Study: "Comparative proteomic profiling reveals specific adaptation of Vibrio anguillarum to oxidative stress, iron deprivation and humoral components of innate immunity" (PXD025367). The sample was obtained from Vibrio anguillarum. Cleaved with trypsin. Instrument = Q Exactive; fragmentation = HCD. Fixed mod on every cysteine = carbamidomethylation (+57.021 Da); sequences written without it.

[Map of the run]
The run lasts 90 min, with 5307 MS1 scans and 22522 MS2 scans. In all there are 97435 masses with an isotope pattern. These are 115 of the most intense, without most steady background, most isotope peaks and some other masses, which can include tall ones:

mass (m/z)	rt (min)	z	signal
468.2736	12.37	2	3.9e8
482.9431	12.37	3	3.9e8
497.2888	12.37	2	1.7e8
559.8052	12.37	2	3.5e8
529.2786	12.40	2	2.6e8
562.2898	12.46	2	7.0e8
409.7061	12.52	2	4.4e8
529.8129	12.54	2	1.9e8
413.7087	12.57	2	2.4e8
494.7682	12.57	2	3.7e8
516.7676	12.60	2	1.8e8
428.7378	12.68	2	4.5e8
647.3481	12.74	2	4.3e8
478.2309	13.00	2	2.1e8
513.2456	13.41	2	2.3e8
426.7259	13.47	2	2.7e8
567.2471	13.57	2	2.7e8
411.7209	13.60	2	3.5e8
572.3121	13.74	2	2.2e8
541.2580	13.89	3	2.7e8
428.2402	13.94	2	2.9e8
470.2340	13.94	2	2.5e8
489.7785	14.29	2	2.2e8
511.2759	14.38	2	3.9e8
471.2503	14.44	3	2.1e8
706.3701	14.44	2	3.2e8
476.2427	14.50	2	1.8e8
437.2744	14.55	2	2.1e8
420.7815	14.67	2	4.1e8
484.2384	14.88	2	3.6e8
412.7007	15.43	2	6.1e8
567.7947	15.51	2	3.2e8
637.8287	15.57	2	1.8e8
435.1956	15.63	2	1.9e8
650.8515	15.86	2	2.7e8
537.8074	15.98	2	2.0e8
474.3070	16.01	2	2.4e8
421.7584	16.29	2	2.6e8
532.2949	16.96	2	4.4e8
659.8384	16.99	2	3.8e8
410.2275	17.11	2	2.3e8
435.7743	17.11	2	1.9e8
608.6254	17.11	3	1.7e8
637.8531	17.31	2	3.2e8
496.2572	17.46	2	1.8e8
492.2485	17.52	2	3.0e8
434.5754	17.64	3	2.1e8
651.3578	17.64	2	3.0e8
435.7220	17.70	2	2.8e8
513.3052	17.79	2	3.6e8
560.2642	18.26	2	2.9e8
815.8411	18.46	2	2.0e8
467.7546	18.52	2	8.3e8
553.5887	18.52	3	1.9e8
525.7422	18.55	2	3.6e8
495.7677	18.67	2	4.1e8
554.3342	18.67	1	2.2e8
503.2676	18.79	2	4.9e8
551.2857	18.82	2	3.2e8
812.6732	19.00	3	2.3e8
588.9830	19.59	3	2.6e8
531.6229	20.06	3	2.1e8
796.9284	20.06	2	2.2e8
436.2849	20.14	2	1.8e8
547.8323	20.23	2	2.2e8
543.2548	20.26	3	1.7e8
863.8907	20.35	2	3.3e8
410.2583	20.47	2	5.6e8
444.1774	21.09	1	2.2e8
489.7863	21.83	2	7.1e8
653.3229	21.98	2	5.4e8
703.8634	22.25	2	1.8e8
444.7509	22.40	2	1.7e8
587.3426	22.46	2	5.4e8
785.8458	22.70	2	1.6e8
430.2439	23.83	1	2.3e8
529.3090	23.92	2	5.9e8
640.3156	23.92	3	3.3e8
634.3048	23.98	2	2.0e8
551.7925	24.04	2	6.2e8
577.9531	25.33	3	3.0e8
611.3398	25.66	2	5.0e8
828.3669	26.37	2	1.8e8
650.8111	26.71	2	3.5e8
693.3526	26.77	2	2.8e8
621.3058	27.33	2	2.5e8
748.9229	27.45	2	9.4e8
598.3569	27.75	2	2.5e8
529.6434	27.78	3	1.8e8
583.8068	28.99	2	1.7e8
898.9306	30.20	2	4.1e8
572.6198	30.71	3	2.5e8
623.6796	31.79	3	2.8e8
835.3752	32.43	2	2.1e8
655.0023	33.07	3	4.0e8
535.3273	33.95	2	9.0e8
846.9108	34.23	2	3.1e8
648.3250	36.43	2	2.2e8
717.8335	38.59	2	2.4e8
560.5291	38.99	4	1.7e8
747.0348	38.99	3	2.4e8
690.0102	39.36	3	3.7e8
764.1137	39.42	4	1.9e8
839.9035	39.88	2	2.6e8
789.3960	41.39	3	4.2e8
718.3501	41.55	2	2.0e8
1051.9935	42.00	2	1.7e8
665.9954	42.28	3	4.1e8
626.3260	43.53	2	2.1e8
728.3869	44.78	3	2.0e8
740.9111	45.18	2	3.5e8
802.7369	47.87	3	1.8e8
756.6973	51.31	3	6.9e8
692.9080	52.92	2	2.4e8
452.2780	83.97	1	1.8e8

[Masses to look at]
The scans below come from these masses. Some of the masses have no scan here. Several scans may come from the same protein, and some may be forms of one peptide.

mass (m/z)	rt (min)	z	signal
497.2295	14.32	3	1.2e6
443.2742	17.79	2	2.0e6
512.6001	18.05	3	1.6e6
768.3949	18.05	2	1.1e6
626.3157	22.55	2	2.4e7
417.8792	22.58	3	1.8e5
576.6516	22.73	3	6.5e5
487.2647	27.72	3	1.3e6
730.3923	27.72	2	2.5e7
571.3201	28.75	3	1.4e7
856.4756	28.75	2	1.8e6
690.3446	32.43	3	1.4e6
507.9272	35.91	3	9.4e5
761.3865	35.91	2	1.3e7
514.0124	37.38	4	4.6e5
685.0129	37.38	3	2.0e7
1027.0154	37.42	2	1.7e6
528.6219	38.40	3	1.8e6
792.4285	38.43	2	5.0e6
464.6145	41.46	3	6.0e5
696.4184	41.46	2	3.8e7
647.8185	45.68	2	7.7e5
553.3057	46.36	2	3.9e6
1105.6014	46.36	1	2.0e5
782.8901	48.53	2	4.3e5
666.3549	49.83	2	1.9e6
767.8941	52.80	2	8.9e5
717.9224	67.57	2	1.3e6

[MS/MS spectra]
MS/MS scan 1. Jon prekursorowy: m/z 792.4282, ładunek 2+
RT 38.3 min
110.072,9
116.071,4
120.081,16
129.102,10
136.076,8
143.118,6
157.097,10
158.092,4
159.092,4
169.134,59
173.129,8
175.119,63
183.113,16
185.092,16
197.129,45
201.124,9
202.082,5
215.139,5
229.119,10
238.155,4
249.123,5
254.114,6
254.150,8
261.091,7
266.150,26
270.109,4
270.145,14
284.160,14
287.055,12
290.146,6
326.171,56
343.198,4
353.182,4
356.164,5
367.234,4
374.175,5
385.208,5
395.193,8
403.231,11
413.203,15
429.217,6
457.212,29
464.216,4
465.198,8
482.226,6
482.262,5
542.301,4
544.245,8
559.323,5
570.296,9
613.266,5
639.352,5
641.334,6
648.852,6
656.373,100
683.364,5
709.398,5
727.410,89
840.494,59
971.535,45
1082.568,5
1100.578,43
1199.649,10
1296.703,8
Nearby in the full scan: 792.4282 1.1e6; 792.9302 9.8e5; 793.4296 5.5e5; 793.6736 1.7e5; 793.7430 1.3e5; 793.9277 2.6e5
Proposed peptide: LSSPVEMIAPGVIDR
Probability: 99%
Lower-ranked matches: none
Ion assignments: 656.373 (y6), 727.410 (y7), 175.119 (y1), 169.134 (internal PV-CO), 840.494 (y8), 326.171 (internal PVE), 197.129 (internal PV), 971.535 (y9), 1100.578 (y10), 457.212 (internal PVEM), 266.150 (internal SPV-H2O), 185.092 (internal SP), 183.113 (b2-H2O), 413.203 (internal SPVE), 284.160 (internal SPV), 270.145 (b3-H2O), 403.231 (y3), 157.097 (internal GV), 1199.649 (y11), 229.119 (internal VE), 129.102 (internal GV-CO), 201.124 (b2), 570.296 (internal PVEMI), 254.150 (internal PGV), 1296.703 (y12), 173.129 (a2), 261.091 (internal EM), 648.852 (y12^2), 290.146 (y2), 641.334 (internal PVEMIA), 559.323 (y5), 385.208 (b4), 709.398 (y7-H2O), 639.352 (y6-NH3), 683.364 (y13-H2O^2), 374.175 (internal EMI), 482.262 (internal PGVID), 356.164 (internal EMI-H2O), 367.234 (internal PGVI), 158.092 (y1-NH3)

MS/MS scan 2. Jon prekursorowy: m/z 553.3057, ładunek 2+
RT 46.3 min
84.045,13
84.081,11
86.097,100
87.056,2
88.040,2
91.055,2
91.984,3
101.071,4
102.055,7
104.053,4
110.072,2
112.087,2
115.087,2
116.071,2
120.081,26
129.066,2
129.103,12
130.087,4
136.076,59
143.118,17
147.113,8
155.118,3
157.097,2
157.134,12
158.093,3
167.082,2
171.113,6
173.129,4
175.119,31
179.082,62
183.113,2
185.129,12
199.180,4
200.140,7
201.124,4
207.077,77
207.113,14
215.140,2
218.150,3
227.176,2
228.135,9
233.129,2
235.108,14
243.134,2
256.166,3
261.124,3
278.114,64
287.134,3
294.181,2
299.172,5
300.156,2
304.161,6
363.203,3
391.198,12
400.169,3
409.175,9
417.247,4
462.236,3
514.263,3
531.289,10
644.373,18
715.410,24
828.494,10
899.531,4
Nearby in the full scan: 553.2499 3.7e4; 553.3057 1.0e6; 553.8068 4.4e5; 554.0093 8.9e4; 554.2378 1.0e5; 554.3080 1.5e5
Proposed peptide: [+43.0058]-YALALNLER
Probability: 90%
Lower-ranked matches: none
Ion assignments: 86.097 (imm. L/I), 207.077 (b1), 278.114 (b2), 179.082 (a1), 136.076 (imm. Y), 175.119 (y1), 715.410 (y6), 644.373 (y5), 84.045 (imm. E-H2O), 391.198 (b3), 157.134 (internal AL-CO), 185.129 (internal AL), 531.289 (y4), 828.494 (y7), 228.135 (internal LN), 200.140 (internal LN-CO), 102.055 (imm. E), 304.161 (y2), 299.172 (internal ALN), 899.531 (y8), 417.247 (y3), 158.093 (y1-NH3), 287.134 (y2-NH3), 256.166 (internal ALA), 462.236 (b4), 363.203 (a3), 514.263 (y4-NH3), 87.056 (imm. N), 215.140 (internal LE-CO), 243.134 (internal LE), 112.087 (imm. R-NH3)

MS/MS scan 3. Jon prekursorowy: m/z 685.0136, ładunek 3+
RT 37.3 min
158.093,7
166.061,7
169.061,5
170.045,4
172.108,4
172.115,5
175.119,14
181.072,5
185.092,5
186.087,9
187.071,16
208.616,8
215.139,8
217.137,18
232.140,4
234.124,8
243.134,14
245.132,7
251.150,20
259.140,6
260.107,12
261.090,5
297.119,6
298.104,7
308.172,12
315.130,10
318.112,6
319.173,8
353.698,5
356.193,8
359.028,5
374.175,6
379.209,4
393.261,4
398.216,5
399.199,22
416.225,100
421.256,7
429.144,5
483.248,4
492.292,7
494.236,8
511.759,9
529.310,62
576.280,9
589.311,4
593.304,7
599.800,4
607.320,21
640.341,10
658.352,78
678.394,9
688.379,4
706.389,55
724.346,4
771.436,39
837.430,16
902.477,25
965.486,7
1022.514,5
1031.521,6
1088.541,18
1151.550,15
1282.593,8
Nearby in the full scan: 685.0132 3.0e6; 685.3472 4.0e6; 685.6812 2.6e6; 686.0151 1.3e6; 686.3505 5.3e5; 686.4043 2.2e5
Proposed peptide: IHGLADVMQGEMIELPSGR
Probability: 99%
Lower-ranked matches: none
Ion assignments: 416.225 (y4), 658.352 (y6), 529.310 (y5), 706.389 (b7), 771.436 (y7), 902.477 (y8), 399.199 (y4-NH3), 607.320 (b6), 251.150 (b2), 1088.541 (y10), 217.137 (internal MI-CO), 837.430 (b8), 187.071 (internal AD), 1151.550 (b11), 175.119 (y1), 243.134 (internal IE), 308.172 (b3), 260.107 (internal MQ), 315.130 (internal QGE), 640.341 (y6-H2O), 186.087 (internal QG), 678.394 (a7), 576.280 (b11^2), 511.759 (b10^2), 215.139 (internal IE-CO), 319.173 (y3), 208.616 (y4^2), 1282.593 (b12), 158.093 (y1-NH3), 421.256 (b4), 965.486 (b9), 245.132 (internal MI), 492.292 (b5), 1031.521 (y9), 318.112 (internal GEM), 374.175 (internal EMI), 297.119 (internal QGE-H2O), 1022.514 (b10), 185.092 (internal PS), 398.216 (y4-H2O), 261.090 (internal EM), 353.698 (b7^2), 589.311 (b6-H2O), 483.248 (b9^2), 599.800 (y11-H2O^2), 393.261 (a4), 688.379 (b7-H2O), 232.140 (y2), 379.209 (internal HGLA)

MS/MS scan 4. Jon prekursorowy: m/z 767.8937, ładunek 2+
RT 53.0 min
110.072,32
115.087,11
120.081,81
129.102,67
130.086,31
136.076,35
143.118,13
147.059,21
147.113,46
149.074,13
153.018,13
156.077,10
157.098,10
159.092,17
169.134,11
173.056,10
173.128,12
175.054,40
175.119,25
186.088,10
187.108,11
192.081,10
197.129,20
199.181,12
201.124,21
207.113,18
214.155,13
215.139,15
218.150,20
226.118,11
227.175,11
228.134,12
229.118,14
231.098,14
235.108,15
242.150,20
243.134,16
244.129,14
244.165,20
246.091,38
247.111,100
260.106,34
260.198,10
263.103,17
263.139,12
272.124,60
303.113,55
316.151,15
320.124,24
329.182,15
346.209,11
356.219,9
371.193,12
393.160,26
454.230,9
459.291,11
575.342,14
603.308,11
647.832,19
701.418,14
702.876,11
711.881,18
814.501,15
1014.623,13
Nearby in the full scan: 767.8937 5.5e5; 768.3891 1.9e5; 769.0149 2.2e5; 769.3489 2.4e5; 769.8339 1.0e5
Proposed peptide: [+43.0058]-MQLNSTEISDLIK
Probability: 40%
Lower-ranked matches: none
Ion assignments: 129.102 (y1-H2O), 303.113 (b2), 147.113 (y1), 175.054 (b1), 130.086 (y1-NH3), 147.059 (a1), 575.342 (y5), 260.198 (y2)

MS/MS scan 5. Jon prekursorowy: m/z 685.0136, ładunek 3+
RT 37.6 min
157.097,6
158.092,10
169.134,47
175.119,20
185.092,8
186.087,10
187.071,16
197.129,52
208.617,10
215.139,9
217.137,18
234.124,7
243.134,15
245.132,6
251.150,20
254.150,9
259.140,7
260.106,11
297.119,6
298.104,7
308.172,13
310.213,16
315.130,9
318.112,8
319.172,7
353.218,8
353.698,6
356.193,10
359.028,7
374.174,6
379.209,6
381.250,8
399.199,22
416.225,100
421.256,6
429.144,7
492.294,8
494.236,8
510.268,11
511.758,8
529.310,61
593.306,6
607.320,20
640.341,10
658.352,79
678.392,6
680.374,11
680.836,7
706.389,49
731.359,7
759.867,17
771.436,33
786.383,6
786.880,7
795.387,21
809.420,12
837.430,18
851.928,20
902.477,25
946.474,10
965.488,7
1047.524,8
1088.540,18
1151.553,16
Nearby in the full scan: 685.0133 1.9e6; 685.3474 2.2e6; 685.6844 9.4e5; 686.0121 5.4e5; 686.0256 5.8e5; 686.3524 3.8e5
The same precursor as scan 3 and at about the same time. The peaks in common include scan 3's y3, y4, y4^2, y5, y6, y7, y8 and y10.
Proposed peptide: IHGLADVMQGEMIELPSGR
Probability: 99%
Lower-ranked matches: none
Ion assignments: 416.225 (y4), 658.352 (y6), 529.310 (y5), 706.389 (b7), 771.436 (y7), 902.477 (y8), 399.199 (y4-NH3), 607.320 (b6), 251.150 (b2), 175.119 (y1), 837.430 (b8), 1088.540 (y10), 217.137 (internal MI-CO), 187.071 (internal AD), 1151.553 (b11), 243.134 (internal IE), 308.172 (b3), 260.106 (internal MQ), 186.087 (internal QG), 158.092 (y1-NH3), 208.617 (y4^2), 640.341 (y6-H2O), 315.130 (internal QGE), 215.139 (internal IE-CO), 511.758 (b10^2), 185.092 (internal PS), 318.112 (internal GEM), 492.294 (b5), 319.172 (y3), 965.488 (b9), 297.119 (internal QGE-H2O), 245.132 (internal MI), 379.209 (internal HGLA), 678.392 (a7), 421.256 (b4), 157.097 (internal PS-CO), 353.698 (b7^2), 374.174 (internal EMI)

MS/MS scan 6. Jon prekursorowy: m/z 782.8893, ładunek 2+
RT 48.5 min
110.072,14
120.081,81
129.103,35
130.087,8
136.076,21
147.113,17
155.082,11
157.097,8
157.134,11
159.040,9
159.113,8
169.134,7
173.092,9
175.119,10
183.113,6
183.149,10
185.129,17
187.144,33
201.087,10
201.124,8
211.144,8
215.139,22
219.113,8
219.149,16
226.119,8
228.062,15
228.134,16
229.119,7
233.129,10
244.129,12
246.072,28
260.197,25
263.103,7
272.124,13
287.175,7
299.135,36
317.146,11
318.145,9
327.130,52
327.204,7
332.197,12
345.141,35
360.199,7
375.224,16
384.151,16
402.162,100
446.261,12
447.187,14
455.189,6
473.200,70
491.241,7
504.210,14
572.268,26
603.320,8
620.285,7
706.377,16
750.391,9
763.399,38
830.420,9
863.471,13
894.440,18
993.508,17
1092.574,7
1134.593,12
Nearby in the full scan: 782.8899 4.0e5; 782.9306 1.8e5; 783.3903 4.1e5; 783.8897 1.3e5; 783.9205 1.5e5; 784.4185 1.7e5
Proposed peptide: [+43.0058]-DSVGAVVMGPYADLK
Probability: 90%
Lower-ranked matches: none
Ion assignments: 402.162 (b4), 473.200 (b5), 327.130 (b3-H2O), 763.399 (y7), 345.141 (b3), 129.103 (y1-H2O), 246.072 (b2), 572.268 (b6), 260.197 (y2), 136.076 (imm. Y), 894.440 (y8), 993.508 (y9), 147.113 (y1), 706.377 (y6), 228.134 (internal VGA), 384.151 (b4-H2O), 375.224 (y3), 228.062 (b2-H2O), 447.187 (internal PYAD), 244.129 (internal SVG), 446.261 (y4), 155.082 (internal GP), 317.146 (a3), 318.145 (internal GPY), 159.040 (b1), 226.119 (internal SVG-H2O), 157.097 (internal VG), 201.124 (internal DL-CO), 130.087 (y1-NH3), 327.204 (internal VGAV), 1092.574 (y10), 229.119 (internal DL), 455.189 (b5-H2O)

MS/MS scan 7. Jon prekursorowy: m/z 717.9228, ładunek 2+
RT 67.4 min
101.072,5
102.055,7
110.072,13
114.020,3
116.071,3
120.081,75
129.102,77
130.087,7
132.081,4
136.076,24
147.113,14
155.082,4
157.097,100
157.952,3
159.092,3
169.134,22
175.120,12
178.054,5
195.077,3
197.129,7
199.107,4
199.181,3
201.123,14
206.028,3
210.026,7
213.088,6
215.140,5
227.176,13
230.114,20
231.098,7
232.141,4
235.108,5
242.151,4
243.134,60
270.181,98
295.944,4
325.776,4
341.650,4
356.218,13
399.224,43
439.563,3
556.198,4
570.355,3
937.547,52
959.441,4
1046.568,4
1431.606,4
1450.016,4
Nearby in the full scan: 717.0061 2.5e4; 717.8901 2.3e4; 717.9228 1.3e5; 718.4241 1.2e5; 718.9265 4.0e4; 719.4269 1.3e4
Proposed peptide: [+43.0058]-ILEVPVGPELLGR
Probability: 90%
Lower-ranked matches: none
Ion assignments: 157.097 (b1), 270.181 (b2), 129.102 (a1), 243.134 (internal LE), 937.547 (y9), 399.224 (b3), 169.134 (internal VP-CO), 227.176 (internal LL), 356.218 (internal ELL), 175.120 (y1), 197.129 (internal VP), 102.055 (imm. E), 215.140 (internal LE-CO), 232.141 (y2), 155.082 (internal GP), 199.181 (internal LL-CO)

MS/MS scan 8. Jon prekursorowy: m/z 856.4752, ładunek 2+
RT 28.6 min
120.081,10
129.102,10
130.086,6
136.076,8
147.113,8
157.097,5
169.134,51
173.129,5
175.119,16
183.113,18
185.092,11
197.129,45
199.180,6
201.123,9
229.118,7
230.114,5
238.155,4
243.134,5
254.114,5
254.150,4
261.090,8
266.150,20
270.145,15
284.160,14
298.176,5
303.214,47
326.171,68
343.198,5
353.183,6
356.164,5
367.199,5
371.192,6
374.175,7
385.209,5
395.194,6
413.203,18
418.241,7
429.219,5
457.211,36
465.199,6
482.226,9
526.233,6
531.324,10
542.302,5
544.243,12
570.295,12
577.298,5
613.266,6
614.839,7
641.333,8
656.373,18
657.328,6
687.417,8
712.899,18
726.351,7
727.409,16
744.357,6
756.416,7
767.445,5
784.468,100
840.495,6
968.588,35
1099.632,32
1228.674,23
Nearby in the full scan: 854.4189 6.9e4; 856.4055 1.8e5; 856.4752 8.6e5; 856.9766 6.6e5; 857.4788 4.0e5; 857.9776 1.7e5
Compared with scan 1, the neutral mass is about 128.09 Da heavier. The peaks in common include scan 1's b2 and b4. Shifted by that mass: that scan's y1 to 303.214 (y2 here), y2 to 418.241 (y3 here), y3 to 531.324 (y4 here), y5 to 687.417 (y6 here), y6 to 784.468 (y7 here).
Proposed peptide: LSSPVEMIAPGVIDRK
Probability: 99%
Lower-ranked matches: none
Ion assignments: 784.468 (y7), 326.171 (internal PVE), 169.134 (internal PV-CO), 303.214 (y2), 197.129 (internal PV), 457.211 (internal PVEM), 968.588 (y9), 1099.632 (y10), 1228.674 (y11), 266.150 (internal SPV-H2O), 712.899 (y13^2), 413.203 (internal SPVE), 183.113 (b2-H2O), 270.145 (b3-H2O), 284.160 (internal SPV), 570.295 (internal PVEMI), 185.092 (internal SP), 531.324 (y4), 129.102 (y1-H2O), 201.123 (b2), 687.417 (y6), 147.113 (y1), 641.333 (internal PVEMIA), 261.090 (internal EM), 229.118 (internal VE), 756.416 (y14^2), 614.839 (y11^2), 418.241 (y3), 726.351 (b7-H2O), 374.175 (internal EMI), 744.357 (b7), 130.086 (y1-NH3), 371.192 (internal SSPV), 157.097 (internal GV), 173.129 (a2), 385.209 (b4), 367.199 (b4-H2O), 767.445 (y7-NH3), 356.164 (internal EMI-H2O), 254.150 (internal PGV)

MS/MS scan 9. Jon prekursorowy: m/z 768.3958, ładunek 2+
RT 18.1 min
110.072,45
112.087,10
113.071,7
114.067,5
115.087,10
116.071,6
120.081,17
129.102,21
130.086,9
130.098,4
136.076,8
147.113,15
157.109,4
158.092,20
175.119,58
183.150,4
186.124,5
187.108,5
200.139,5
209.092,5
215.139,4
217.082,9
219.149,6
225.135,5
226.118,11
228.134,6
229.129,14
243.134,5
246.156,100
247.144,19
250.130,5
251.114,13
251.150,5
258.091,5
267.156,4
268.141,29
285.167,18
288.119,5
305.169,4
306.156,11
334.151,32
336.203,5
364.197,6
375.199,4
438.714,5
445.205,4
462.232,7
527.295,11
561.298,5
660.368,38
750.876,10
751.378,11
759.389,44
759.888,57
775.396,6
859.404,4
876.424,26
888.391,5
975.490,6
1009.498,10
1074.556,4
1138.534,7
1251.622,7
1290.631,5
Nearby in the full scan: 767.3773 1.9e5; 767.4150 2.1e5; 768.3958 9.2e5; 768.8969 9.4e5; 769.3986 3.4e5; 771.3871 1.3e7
Proposed peptide: QRIESFDVVSEAR
Probability: 99%
Lower-ranked matches: none
Ion assignments: 246.156 (y2), 175.119 (y1), 759.888 (p-NH3^2), 759.389 (p-H2O^2), 660.368 (y6), 268.141 (b2-NH3), 876.424 (b7), 158.092 (y1-NH3), 285.167 (b2), 120.081 (imm. F), 229.129 (y2-NH3), 527.295 (b4), 1009.498 (y9), 112.087 (imm. R-NH3), 217.082 (internal ES), 1251.622 (y11), 1138.534 (y10), 462.232 (y4), 775.396 (y7), 975.490 (b8), 438.714 (b7^2), 243.134 (internal IE), 288.119 (internal SEA), 561.298 (y5), 187.108 (internal VS), 1290.631 (b11), 445.205 (y4-NH3), 267.156 (b2-H2O), 1074.556 (b9), 215.139 (internal IE-CO), 859.404 (b7-NH3), 157.109 (y1-H2O), 375.199 (y3)

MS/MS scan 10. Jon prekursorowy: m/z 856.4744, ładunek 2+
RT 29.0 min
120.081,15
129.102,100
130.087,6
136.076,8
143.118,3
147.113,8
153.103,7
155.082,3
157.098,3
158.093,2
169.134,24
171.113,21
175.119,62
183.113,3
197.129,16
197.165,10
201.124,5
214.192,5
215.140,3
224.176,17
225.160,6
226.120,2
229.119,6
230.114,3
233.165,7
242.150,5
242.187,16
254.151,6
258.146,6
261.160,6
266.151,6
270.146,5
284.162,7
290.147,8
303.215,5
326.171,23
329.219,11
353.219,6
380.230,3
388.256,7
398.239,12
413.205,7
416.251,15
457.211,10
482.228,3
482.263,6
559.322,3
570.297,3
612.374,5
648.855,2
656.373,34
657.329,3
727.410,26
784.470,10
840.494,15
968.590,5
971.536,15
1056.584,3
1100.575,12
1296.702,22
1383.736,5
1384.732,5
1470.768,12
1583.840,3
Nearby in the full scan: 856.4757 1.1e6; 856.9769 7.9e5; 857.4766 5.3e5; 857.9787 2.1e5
Against scan 1, this peptide measures about 128.09 Da heavier. Recurring here: scan 1's y5, y6, y7, y8, y9, y10, y12 and y12^2. Moved by the same mass: that scan's b2 to 329.219 (b3 here).
Proposed peptide: KLSSPVEMIAPGVIDR
Probability: 99%
Lower-ranked matches: none
Ion assignments: 129.102 (internal GV-CO), 175.119 (y1), 656.373 (y6), 727.410 (y7), 169.134 (internal PV-CO), 326.171 (internal PVE), 1296.702 (y12), 224.176 (b2-H2O), 242.187 (b2), 197.129 (internal PV), 971.536 (y9), 416.251 (b4), 840.494 (y8), 1470.768 (y14), 398.239 (b4-H2O), 1100.575 (y10), 329.219 (b3), 457.211 (internal PVEM), 290.147 (y2), 388.256 (a4), 284.162 (internal SPV), 413.205 (internal SPVE), 225.160 (b2-NH3), 229.119 (internal VE), 482.263 (internal PGVID), 266.151 (internal SPV-H2O), 254.151 (internal PGV), 1384.732 (y13 isotope), 201.124 (internal LS), 214.192 (a2), 1383.736 (y13), 612.374 (b6), 183.113 (internal LS-H2O), 570.297 (internal PVEMI), 155.082 (internal PG), 1056.584 (b10), 559.322 (y5), 157.098 (internal GV), 1583.840 (y15), 226.120 (internal APG), 158.093 (y1-NH3), 648.855 (y12^2)

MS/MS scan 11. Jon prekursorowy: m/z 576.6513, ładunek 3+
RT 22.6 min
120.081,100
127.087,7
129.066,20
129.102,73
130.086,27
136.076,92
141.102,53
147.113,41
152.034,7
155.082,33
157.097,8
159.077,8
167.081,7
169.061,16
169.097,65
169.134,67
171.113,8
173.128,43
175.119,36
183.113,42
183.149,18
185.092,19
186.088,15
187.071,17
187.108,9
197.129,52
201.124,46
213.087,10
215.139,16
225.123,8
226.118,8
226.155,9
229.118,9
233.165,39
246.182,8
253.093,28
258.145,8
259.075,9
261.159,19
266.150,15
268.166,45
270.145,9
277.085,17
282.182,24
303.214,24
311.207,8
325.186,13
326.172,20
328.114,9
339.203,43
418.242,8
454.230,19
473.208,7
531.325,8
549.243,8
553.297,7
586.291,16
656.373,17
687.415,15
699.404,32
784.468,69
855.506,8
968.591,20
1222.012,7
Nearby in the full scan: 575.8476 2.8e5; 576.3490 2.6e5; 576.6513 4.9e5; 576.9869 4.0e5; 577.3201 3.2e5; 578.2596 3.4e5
Relative to scan 8, this peptide measures about 16.00 Da heavier. Recurring here: scan 8's b2, y1, y2, y3, y4, y6, y7 and y9.
Proposed peptide: LSSPVEM[+15.9949]IAPGVIDRK
Probability: 99%
Lower-ranked matches: none
Ion assignments: 129.102 (y1-H2O), 784.468 (y7), 201.124 (b2), 173.128 (a2), 339.203 (internal IAPG), 183.113 (b2-H2O), 147.113 (y1), 130.086 (y1-NH3), 282.182 (internal IAP), 303.214 (y2), 326.172 (internal PVE), 968.591 (y9), 586.291 (internal PVEM[+15.9949]I), 687.415 (y6), 325.186 (internal APGV), 270.145 (b3-H2O), 531.325 (y4), 855.506 (y8), 226.118 (internal APG), 418.242 (y3), 473.208 (internal PVEM[+15.9949])

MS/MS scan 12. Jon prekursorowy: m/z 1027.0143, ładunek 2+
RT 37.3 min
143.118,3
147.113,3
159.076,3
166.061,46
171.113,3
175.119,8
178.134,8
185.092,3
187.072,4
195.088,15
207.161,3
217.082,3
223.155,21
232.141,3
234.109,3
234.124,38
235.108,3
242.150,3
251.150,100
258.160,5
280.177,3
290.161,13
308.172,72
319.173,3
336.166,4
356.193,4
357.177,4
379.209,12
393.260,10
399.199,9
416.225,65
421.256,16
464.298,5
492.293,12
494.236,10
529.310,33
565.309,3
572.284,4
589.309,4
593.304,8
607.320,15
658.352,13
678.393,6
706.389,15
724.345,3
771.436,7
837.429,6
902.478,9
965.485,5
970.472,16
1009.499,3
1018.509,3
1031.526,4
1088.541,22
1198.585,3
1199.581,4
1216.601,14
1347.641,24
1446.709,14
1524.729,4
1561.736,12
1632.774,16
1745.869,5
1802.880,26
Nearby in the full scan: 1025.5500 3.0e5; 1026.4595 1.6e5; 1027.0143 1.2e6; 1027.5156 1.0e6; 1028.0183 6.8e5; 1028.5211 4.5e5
Same neutral mass as scan 3, in a different charge state and at about the same time. Recurring here: that scan's y3, y4, y5, y6, y7, y8, y9 and y10.
Proposed peptide: IHGLADVMQGEMIELPSGR
Probability: 99%
Lower-ranked matches: none
Ion assignments: 251.150 (b2), 308.172 (b3), 416.225 (y4), 529.310 (y5), 1802.880 (y17), 1347.641 (y12), 1088.541 (y10), 223.155 (a2), 421.256 (b4), 1632.774 (y15), 970.472 (y18^2), 195.088 (internal HG), 607.320 (b6), 706.389 (b7), 1446.709 (y13), 1216.601 (y11), 658.352 (y6), 290.161 (b3-H2O), 379.209 (internal HGLA), 1561.736 (y14), 492.293 (b5), 393.260 (a4), 902.478 (y8), 399.199 (y4-NH3), 175.119 (y1), 771.436 (y7), 837.429 (b8), 678.393 (a7), 464.298 (a5), 1745.869 (y16), 965.485 (b9), 357.177 (internal GLAD), 1199.581 (y11-NH3), 187.072 (internal AD), 1524.729 (b14), 589.309 (b6-H2O), 1031.526 (y9), 232.141 (y2), 280.177 (a3), 1018.509 (p-NH3^2), 319.173 (y3), 171.113 (internal GL), 1198.585 (y11-H2O), 185.092 (internal PS), 242.150 (internal GLA), 143.118 (internal GL-CO), 159.076 (internal AD-CO)

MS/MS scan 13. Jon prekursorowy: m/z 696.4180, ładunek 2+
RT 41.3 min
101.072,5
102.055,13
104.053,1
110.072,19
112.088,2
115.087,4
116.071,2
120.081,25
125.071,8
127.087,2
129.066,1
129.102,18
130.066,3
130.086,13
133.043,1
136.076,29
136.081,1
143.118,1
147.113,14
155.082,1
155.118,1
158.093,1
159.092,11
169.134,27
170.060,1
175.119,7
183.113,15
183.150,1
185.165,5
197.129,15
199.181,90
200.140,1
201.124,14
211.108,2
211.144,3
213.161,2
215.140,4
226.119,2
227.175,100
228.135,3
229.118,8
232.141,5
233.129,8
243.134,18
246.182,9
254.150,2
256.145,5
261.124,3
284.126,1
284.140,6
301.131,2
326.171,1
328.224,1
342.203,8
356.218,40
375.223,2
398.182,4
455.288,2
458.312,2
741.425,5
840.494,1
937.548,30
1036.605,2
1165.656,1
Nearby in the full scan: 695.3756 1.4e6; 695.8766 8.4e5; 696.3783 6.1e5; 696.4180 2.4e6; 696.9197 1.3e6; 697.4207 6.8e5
Compared with scan 7, the neutral mass is about 43.01 Da lighter. Recurring here: that scan's y1, y2 and y9. Shifted by that mass: that scan's b2 to 227.175, b3 to 356.218.
Proposed peptide: ILEVPVGPELLGR
Probability: 99%
Lower-ranked matches: none
Ion assignments: 227.175 (b2), 199.181 (a2), 356.218 (b3), 937.548 (y9), 169.134 (internal VP-CO), 243.134 (internal LE), 197.129 (internal VP), 201.124 (internal EV-CO), 102.055 (imm. E), 342.203 (internal LEV), 229.118 (internal EV), 175.119 (y1), 741.425 (y7), 232.141 (y2), 215.140 (internal LE-CO), 458.312 (y4), 254.150 (internal PVG), 455.288 (b4), 127.087 (internal GP-CO), 112.088 (imm. R-NH3), 211.108 (internal EV-H2O), 328.224 (a3), 840.494 (y8), 158.093 (y1-NH3), 155.082 (internal GP), 326.171 (internal EVP), 284.126 (internal GPE), 1165.656 (y11)

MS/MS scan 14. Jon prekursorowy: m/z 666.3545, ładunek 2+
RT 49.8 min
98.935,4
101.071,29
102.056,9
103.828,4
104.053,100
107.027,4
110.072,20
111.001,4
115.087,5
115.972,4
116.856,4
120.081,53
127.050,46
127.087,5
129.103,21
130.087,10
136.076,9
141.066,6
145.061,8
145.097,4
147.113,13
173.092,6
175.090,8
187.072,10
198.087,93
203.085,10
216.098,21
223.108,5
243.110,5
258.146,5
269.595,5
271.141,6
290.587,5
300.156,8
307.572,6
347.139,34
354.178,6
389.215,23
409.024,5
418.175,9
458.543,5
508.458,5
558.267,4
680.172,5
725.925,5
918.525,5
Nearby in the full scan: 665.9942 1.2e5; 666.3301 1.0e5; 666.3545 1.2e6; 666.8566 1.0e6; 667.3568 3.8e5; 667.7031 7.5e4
Proposed peptide: [+43.0058]-TAMAIDAIINQK
Probability: 90%
Lower-ranked matches: none
Ion assignments: 104.053 (imm. M), 198.087 (b2-H2O), 347.139 (b3), 101.071 (imm. Q), 389.215 (y3), 129.103 (y1-H2O), 216.098 (b2), 147.113 (y1), 130.087 (y1-NH3), 187.072 (internal DA), 203.085 (internal AM), 418.175 (b4), 175.090 (internal AM-CO), 145.061 (b1), 300.156 (internal AID), 243.110 (internal NQ), 258.146 (y2-NH3)

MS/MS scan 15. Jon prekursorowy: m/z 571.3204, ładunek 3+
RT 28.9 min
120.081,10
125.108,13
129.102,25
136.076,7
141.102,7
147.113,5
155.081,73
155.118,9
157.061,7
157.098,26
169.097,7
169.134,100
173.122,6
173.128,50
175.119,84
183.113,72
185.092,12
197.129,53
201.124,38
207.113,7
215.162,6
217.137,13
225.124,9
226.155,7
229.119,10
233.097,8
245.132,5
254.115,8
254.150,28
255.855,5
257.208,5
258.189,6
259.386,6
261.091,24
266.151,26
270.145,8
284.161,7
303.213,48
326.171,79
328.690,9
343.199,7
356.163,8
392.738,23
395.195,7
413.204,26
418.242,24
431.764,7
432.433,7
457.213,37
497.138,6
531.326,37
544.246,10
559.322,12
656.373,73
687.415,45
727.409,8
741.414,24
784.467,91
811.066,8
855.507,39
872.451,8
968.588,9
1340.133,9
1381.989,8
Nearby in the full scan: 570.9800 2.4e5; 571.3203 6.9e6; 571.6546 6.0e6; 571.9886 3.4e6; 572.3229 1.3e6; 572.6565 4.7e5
Same neutral mass as scan 8, in a different charge state and at about the same time. Recurring here: scan 8's b2, y1, y2, y3, y4, y6, y7 and y9.
Proposed peptide: LSSPVEMIAPGVIDRK
Probability: 99%
Lower-ranked matches: none
Ion assignments: 784.467 (y7), 326.171 (internal PVE), 183.113 (b2-H2O), 173.128 (a2), 303.213 (y2), 687.415 (y6), 855.507 (y8), 201.124 (b2), 457.213 (internal PVEM), 531.326 (y4), 254.150 (internal PGV), 266.151 (internal SPV-H2O), 413.204 (internal SPVE), 129.102 (y1-H2O), 418.242 (y3), 392.738 (y7^2), 968.588 (y9), 270.145 (b3-H2O), 284.161 (internal SPV), 147.113 (y1)

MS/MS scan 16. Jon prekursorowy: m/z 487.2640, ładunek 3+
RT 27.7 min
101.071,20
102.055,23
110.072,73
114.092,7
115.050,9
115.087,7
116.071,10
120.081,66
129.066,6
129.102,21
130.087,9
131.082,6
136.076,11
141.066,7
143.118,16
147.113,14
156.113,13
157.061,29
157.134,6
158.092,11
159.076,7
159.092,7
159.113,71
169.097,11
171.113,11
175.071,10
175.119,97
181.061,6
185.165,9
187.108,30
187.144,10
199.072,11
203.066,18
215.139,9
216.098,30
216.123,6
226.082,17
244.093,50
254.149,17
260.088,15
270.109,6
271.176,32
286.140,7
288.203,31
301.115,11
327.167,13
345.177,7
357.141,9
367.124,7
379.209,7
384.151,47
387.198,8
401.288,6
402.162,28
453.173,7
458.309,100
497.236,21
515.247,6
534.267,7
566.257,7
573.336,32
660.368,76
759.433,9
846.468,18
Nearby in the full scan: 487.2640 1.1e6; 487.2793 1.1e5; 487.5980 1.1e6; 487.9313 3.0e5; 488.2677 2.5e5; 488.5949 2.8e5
Proposed peptide: NEGTIVSVSDGIIR
Probability: 99%
Lower-ranked matches: none
Ion assignments: 458.309 (y4), 175.119 (y1), 660.368 (y6), 159.113 (internal VS-CO), 244.093 (b2), 384.151 (b4-H2O), 573.336 (y5), 271.176 (y2-NH3), 288.203 (y2), 216.098 (a2), 187.108 (internal VS), 402.162 (b4), 102.055 (imm. E), 497.236 (b5-H2O), 203.066 (internal SD), 846.468 (y8), 226.082 (b2-H2O), 143.118 (internal GI-CO), 260.088 (internal SDG), 171.113 (internal GI), 301.115 (b3), 169.097 (internal VS-H2O), 158.092 (y1-NH3), 175.071 (internal SD-CO), 187.144 (internal TI-CO), 759.433 (y7), 215.139 (internal TI), 141.066 (internal GT-H2O), 286.140 (internal DGI), 159.076 (internal GT), 515.247 (b5), 131.082 (internal GT-CO), 401.288 (y3)

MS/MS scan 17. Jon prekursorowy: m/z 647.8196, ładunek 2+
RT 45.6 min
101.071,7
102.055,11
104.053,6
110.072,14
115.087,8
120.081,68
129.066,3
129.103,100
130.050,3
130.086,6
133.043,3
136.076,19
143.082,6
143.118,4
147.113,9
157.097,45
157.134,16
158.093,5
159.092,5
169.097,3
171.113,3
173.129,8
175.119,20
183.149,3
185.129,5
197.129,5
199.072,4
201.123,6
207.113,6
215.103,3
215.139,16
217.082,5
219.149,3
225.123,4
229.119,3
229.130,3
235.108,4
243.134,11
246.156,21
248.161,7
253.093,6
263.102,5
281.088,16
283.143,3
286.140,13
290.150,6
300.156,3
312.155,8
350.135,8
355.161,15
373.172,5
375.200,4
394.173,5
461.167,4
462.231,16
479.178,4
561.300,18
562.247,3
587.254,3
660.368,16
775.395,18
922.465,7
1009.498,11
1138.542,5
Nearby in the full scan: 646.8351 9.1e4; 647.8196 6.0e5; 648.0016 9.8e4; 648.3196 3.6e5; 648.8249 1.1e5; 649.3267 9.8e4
Relative to scan 9, this peptide measures about 241.15 Da lighter. Shared peaks include that scan's y2, y3, y4, y5, y6, y7, y9 and y10. Moved by the same mass: scan 9's b4 to 286.140 (b2 here).
Proposed peptide: [+43.0058]-IESFDVVSEAR
Probability: 90%
Lower-ranked matches: none
Ion assignments: 129.103 (a1), 120.081 (imm. F), 157.097 (b1), 246.156 (y2), 175.119 (y1), 775.395 (y7), 561.300 (y5), 462.231 (y4), 660.368 (y6), 355.161 (b3-H2O), 286.140 (b2), 1009.498 (y9), 102.055 (imm. E), 350.135 (internal SFD), 922.465 (y8), 207.113 (internal SF-CO), 1138.542 (y10), 373.172 (b3), 158.093 (y1-NH3), 217.082 (internal ES), 263.102 (internal FD), 375.200 (y3), 199.072 (internal ES-H2O), 235.108 (internal SF), 479.178 (internal ESFD), 215.103 (internal DV), 229.130 (y2-NH3)

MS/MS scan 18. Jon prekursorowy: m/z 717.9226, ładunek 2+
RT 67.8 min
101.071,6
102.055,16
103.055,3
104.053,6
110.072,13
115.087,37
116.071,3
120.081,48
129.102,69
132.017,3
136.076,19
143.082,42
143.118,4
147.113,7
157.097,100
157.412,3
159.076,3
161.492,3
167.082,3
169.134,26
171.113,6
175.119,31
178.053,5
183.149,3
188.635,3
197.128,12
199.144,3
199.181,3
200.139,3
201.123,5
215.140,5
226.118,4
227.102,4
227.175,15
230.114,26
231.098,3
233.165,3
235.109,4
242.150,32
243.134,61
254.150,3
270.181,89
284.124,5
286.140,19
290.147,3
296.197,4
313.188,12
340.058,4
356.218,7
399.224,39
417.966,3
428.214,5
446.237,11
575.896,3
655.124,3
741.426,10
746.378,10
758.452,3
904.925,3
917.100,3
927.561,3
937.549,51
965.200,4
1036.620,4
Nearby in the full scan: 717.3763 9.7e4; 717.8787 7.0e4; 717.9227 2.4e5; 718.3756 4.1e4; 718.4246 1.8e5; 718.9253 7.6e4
Same precursor as scan 7 and at about the same time. Recurring here: that scan's b1, b2, b3, y1 and y9.
Proposed peptide: [+43.0058]-ILEVPVGPELLGR
Probability: 90%
Lower-ranked matches: none
Ion assignments: 157.097 (b1), 270.181 (b2), 129.102 (a1), 243.134 (internal LE), 937.549 (y9), 399.224 (b3), 175.119 (y1), 169.134 (internal VP-CO), 102.055 (imm. E), 227.175 (internal LL), 197.128 (internal VP), 741.426 (y7), 356.218 (internal ELL), 171.113 (internal LG), 215.140 (internal LE-CO), 284.124 (internal GPE), 143.118 (internal LG-CO), 296.197 (internal VPV), 1036.620 (y10), 227.102 (internal PE), 199.181 (internal LL-CO), 254.150 (internal PVG)

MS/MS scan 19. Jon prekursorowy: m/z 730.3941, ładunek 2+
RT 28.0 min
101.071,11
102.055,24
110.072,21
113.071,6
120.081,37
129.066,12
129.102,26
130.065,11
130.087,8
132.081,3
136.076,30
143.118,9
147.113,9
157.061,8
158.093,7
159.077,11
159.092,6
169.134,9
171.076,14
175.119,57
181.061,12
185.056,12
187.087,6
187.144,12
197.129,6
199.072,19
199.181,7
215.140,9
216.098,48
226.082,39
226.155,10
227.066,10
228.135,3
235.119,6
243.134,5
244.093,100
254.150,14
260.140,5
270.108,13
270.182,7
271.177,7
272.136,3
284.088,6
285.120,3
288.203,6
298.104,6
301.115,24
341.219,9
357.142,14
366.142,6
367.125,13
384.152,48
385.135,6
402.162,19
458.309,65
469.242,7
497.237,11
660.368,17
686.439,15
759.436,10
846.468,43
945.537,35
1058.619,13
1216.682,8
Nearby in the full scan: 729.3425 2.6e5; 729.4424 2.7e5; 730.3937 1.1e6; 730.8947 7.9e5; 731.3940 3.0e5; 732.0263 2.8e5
The same neutral mass as scan 16, at another charge and at about the same time. The peaks in common include that scan's b3, b4, y1, y2, y4, y6, y7 and y8.
Proposed peptide: NEGTIVSVSDGIIR
Probability: 99%
Lower-ranked matches: none
Ion assignments: 244.093 (b2), 458.309 (y4), 175.119 (y1), 384.152 (b4-H2O), 216.098 (a2), 846.468 (y8), 226.082 (b2-H2O), 945.537 (y9), 102.055 (imm. E), 301.115 (b3), 402.162 (b4), 660.368 (y6), 1058.619 (y10), 187.144 (internal TI-CO), 159.077 (internal GT), 497.237 (b5-H2O), 227.066 (b2-NH3), 759.436 (y7), 215.140 (internal TI), 1216.682 (y12), 158.093 (y1-NH3), 271.177 (y2-NH3), 288.203 (y2), 385.135 (b4-NH3), 197.129 (internal TI-H2O), 284.088 (b3-NH3)

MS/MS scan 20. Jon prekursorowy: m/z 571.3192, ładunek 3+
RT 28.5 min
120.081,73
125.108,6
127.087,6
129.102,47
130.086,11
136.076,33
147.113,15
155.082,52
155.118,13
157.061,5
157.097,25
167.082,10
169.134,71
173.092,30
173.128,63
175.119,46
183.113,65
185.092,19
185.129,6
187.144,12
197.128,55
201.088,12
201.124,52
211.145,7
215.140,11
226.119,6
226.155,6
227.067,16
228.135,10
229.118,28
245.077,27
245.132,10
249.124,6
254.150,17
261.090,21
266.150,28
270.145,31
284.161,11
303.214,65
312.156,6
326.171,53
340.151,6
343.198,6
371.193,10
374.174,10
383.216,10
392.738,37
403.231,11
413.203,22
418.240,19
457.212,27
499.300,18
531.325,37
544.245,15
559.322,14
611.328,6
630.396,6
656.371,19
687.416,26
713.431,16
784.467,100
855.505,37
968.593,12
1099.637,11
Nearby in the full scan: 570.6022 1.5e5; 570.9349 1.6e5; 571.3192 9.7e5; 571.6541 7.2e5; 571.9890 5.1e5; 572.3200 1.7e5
The same neutral mass as scan 8, at another charge and at about the same time. Shared peaks include that scan's y1, y2, y3, y4, y6, y7, y9 and y10.
Proposed peptide: LSSPVEMIAPGVIDRK
Probability: 99%
Lower-ranked matches: none
Ion assignments: 784.467 (y7), 303.214 (y2), 183.113 (b2-H2O), 173.128 (a2), 326.171 (internal PVE), 201.124 (b2), 129.102 (y1-H2O), 392.738 (y7^2), 531.325 (y4), 855.505 (y8), 270.145 (b3-H2O), 266.150 (internal SPV-H2O), 457.212 (internal PVEM), 687.416 (y6), 413.203 (internal SPVE), 418.240 (y3), 254.150 (internal PGV), 147.113 (y1), 968.593 (y9), 130.086 (y1-NH3), 1099.637 (y10), 284.161 (internal SPV), 374.174 (internal EMI), 371.193 (internal SSPV), 226.119 (internal APG), 630.396 (y5)

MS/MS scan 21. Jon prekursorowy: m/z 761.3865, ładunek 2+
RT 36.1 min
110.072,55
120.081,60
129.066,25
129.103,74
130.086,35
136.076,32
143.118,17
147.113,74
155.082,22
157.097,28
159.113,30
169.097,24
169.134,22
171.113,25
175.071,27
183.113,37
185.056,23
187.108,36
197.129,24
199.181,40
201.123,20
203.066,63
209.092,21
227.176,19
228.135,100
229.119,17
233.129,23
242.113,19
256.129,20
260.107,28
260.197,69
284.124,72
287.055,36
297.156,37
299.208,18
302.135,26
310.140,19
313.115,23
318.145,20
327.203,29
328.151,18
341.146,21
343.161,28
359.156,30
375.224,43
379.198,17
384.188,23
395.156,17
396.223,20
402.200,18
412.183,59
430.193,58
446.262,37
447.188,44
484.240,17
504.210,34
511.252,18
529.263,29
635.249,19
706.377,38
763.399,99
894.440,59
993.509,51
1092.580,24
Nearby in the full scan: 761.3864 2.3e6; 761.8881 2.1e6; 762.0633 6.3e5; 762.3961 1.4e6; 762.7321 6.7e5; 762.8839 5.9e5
Compared with scan 6, this peptide measures about 43.01 Da lighter. Recurring here: that scan's y2, y3, y4, y6, y7, y8, y9 and y10. Shifted by that mass: that scan's b2 to 203.066, b3 to 302.135, b4 to 359.156, b5 to 430.193, b6 to 529.263.
Proposed peptide: DSVGAVVMGPYADLK
Probability: 99%
Lower-ranked matches: none
Ion assignments: 228.135 (internal VGA), 763.399 (y7), 129.103 (y1-H2O), 147.113 (y1), 284.124 (b3-H2O), 260.197 (y2), 203.066 (b2), 894.440 (y8), 412.183 (b5-H2O), 430.193 (b5), 993.509 (y9), 447.188 (internal PYAD), 375.224 (y3), 706.377 (y6), 446.262 (y4), 187.108 (internal SV), 130.086 (y1-NH3), 136.076 (imm. Y), 159.113 (internal SV-CO), 359.156 (b4), 529.263 (b6), 327.203 (internal VGAV), 157.097 (internal VG), 175.071 (a2), 302.135 (b3), 129.066 (internal GA), 171.113 (internal AV), 1092.580 (y10), 169.097 (internal SV-H2O), 185.056 (b2-H2O), 155.082 (internal GP), 341.146 (b4-H2O), 318.145 (internal GPY), 201.123 (internal DL-CO), 511.252 (b6-H2O), 402.200 (a5), 143.118 (internal AV-CO), 229.119 (internal DL)

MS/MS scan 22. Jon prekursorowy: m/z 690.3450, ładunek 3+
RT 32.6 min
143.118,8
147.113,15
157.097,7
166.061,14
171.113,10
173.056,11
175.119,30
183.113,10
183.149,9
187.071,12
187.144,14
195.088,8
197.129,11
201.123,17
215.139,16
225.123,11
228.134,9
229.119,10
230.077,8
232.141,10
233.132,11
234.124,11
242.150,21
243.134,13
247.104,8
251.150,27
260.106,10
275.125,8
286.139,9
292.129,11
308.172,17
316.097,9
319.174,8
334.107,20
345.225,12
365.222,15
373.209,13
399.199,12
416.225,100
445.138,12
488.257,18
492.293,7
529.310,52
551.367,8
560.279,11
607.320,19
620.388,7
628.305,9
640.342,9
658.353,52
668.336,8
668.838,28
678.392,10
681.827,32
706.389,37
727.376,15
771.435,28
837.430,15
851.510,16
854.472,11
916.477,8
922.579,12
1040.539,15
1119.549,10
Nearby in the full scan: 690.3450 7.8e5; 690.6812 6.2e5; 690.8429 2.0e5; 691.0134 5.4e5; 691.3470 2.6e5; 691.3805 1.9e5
Relative to scan 3, this peptide measures about 15.99 Da heavier. Recurring here: scan 3's b8, y1, y2, y3, y4, y5, y6 and y7.
Proposed peptide: IHGLADVMQGEM[+15.9949]IELPSGR
Probability: 95%
Lower-ranked matches: none
Ion assignments: 416.225 (y4), 658.353 (y6), 529.310 (y5), 706.389 (b7), 175.119 (y1), 771.435 (y7), 251.150 (b2), 242.150 (internal GLA), 334.107 (internal GEM[+15.9949]), 607.320 (b6), 308.172 (b3), 215.139 (internal IE-CO), 1040.539 (y10-CH4SO), 837.430 (b8), 243.134 (internal IE), 187.071 (internal AD), 399.199 (y4-NH3), 854.472 (y8-CH4SO), 225.123 (internal IE-H2O), 260.106 (internal MQ), 171.113 (internal GL), 232.141 (y2), 678.392 (a7), 316.097 (internal GEM[+15.9949]-H2O), 286.139 (internal ADV), 640.342 (y6-H2O), 143.118 (internal GL-CO), 319.174 (y3), 195.088 (internal HG), 492.293 (b5)

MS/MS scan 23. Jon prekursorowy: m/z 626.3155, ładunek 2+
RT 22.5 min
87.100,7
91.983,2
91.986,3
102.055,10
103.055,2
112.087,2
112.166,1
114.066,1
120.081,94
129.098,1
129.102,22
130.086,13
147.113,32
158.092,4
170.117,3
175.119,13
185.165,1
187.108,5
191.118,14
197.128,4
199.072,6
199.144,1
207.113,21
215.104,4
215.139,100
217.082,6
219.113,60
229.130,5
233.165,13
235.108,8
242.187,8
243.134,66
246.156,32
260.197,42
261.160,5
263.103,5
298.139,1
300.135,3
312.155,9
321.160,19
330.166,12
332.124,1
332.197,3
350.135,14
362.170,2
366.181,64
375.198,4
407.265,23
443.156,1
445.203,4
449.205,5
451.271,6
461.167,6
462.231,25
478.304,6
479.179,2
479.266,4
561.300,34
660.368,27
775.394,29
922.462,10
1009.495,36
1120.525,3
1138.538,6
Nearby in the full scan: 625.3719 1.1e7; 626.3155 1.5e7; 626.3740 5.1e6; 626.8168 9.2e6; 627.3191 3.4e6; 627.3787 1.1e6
Compared with scan 17, this peptide measures about 43.01 Da lighter. Recurring here: that scan's y3, y4, y5, y6, y7, y8, y9 and y10. Moved by the same mass: that scan's b2 to 243.134, b3 to 330.166.
Proposed peptide: IESFDVVSEAR
Probability: 99%
Lower-ranked matches: none
Ion assignments: 215.139 (a2), 120.081 (imm. F), 243.134 (b2), 1009.495 (y9), 561.300 (y5), 246.156 (y2), 775.394 (y7), 660.368 (y6), 462.231 (y4), 207.113 (internal SF-CO), 350.135 (internal SFD), 175.119 (y1), 330.166 (b3), 102.055 (imm. E), 922.462 (y8), 312.155 (b3-H2O), 235.108 (internal SF), 217.082 (internal ES), 199.072 (internal ES-H2O), 1138.538 (y10), 187.108 (internal VS), 263.103 (internal FD), 229.130 (y2-NH3), 449.205 (internal SFDV), 445.203 (y4-NH3), 215.104 (internal DV), 375.198 (y3), 158.092 (y1-NH3), 1120.525 (y10-H2O), 362.170 (internal FDV), 112.087 (imm. R-NH3), 479.179 (internal ESFD), 332.124 (internal SFD-H2O), 199.144 (internal VV)

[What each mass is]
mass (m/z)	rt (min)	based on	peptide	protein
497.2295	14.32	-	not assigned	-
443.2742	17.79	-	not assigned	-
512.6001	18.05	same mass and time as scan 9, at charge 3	QRIESFDVVSEAR	atpA
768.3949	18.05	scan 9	QRIESFDVVSEAR	atpA
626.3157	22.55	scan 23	IESFDVVSEAR	atpA
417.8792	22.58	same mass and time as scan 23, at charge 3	IESFDVVSEAR	atpA
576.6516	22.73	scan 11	LSSPVEM[+15.9949]IAPGVIDRK	atpA
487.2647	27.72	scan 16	NEGTIVSVSDGIIR	atpA
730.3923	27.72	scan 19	NEGTIVSVSDGIIR	atpA
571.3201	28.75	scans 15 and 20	LSSPVEMIAPGVIDRK	atpA
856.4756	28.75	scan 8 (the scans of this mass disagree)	LSSPVEMIAPGVIDRK	atpA
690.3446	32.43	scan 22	IHGLADVMQGEM[+15.9949]IELPSGR	atpA
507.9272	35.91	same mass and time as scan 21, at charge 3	DSVGAVVMGPYADLK	atpA
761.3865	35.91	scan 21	DSVGAVVMGPYADLK	atpA
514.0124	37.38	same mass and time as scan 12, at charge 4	IHGLADVMQGEMIELPSGR	atpA
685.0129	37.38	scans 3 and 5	IHGLADVMQGEMIELPSGR	atpA
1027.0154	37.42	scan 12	IHGLADVMQGEMIELPSGR	atpA
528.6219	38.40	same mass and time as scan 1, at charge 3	LSSPVEMIAPGVIDR	atpA
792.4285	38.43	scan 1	LSSPVEMIAPGVIDR	atpA
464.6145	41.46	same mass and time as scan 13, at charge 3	ILEVPVGPELLGR	atpA
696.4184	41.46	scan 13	ILEVPVGPELLGR	atpA
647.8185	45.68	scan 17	[+43.0058]-IESFDVVSEAR	atpA
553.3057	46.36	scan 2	[+43.0058]-YALALNLER	atpA
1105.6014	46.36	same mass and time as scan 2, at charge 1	[+43.0058]-YALALNLER	atpA
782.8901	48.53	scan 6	[+43.0058]-DSVGAVVMGPYADLK	atpA
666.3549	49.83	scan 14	[+43.0058]-TAMAIDAIINQK	atpA
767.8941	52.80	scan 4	[+43.0058]-MQLNSTEISDLIK (only a guess)	atpA, if the peptide is right
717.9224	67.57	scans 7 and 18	[+43.0058]-ILEVPVGPELLGR	atpA

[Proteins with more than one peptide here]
- Scans 1, 2, 3, 5, 6, 7, 8, 9, 10, 11, 12, 13, 14, 15, 16, 17, 18, 19, 20, 21, 22 and 23: 11 peptides of ATP synthase subunit alpha (atpA, A0A191W7I8). These scans cover residues 14-83, 94-106, 124-140 and 176-187 of its 513 residues. Scan 4 may belong here too.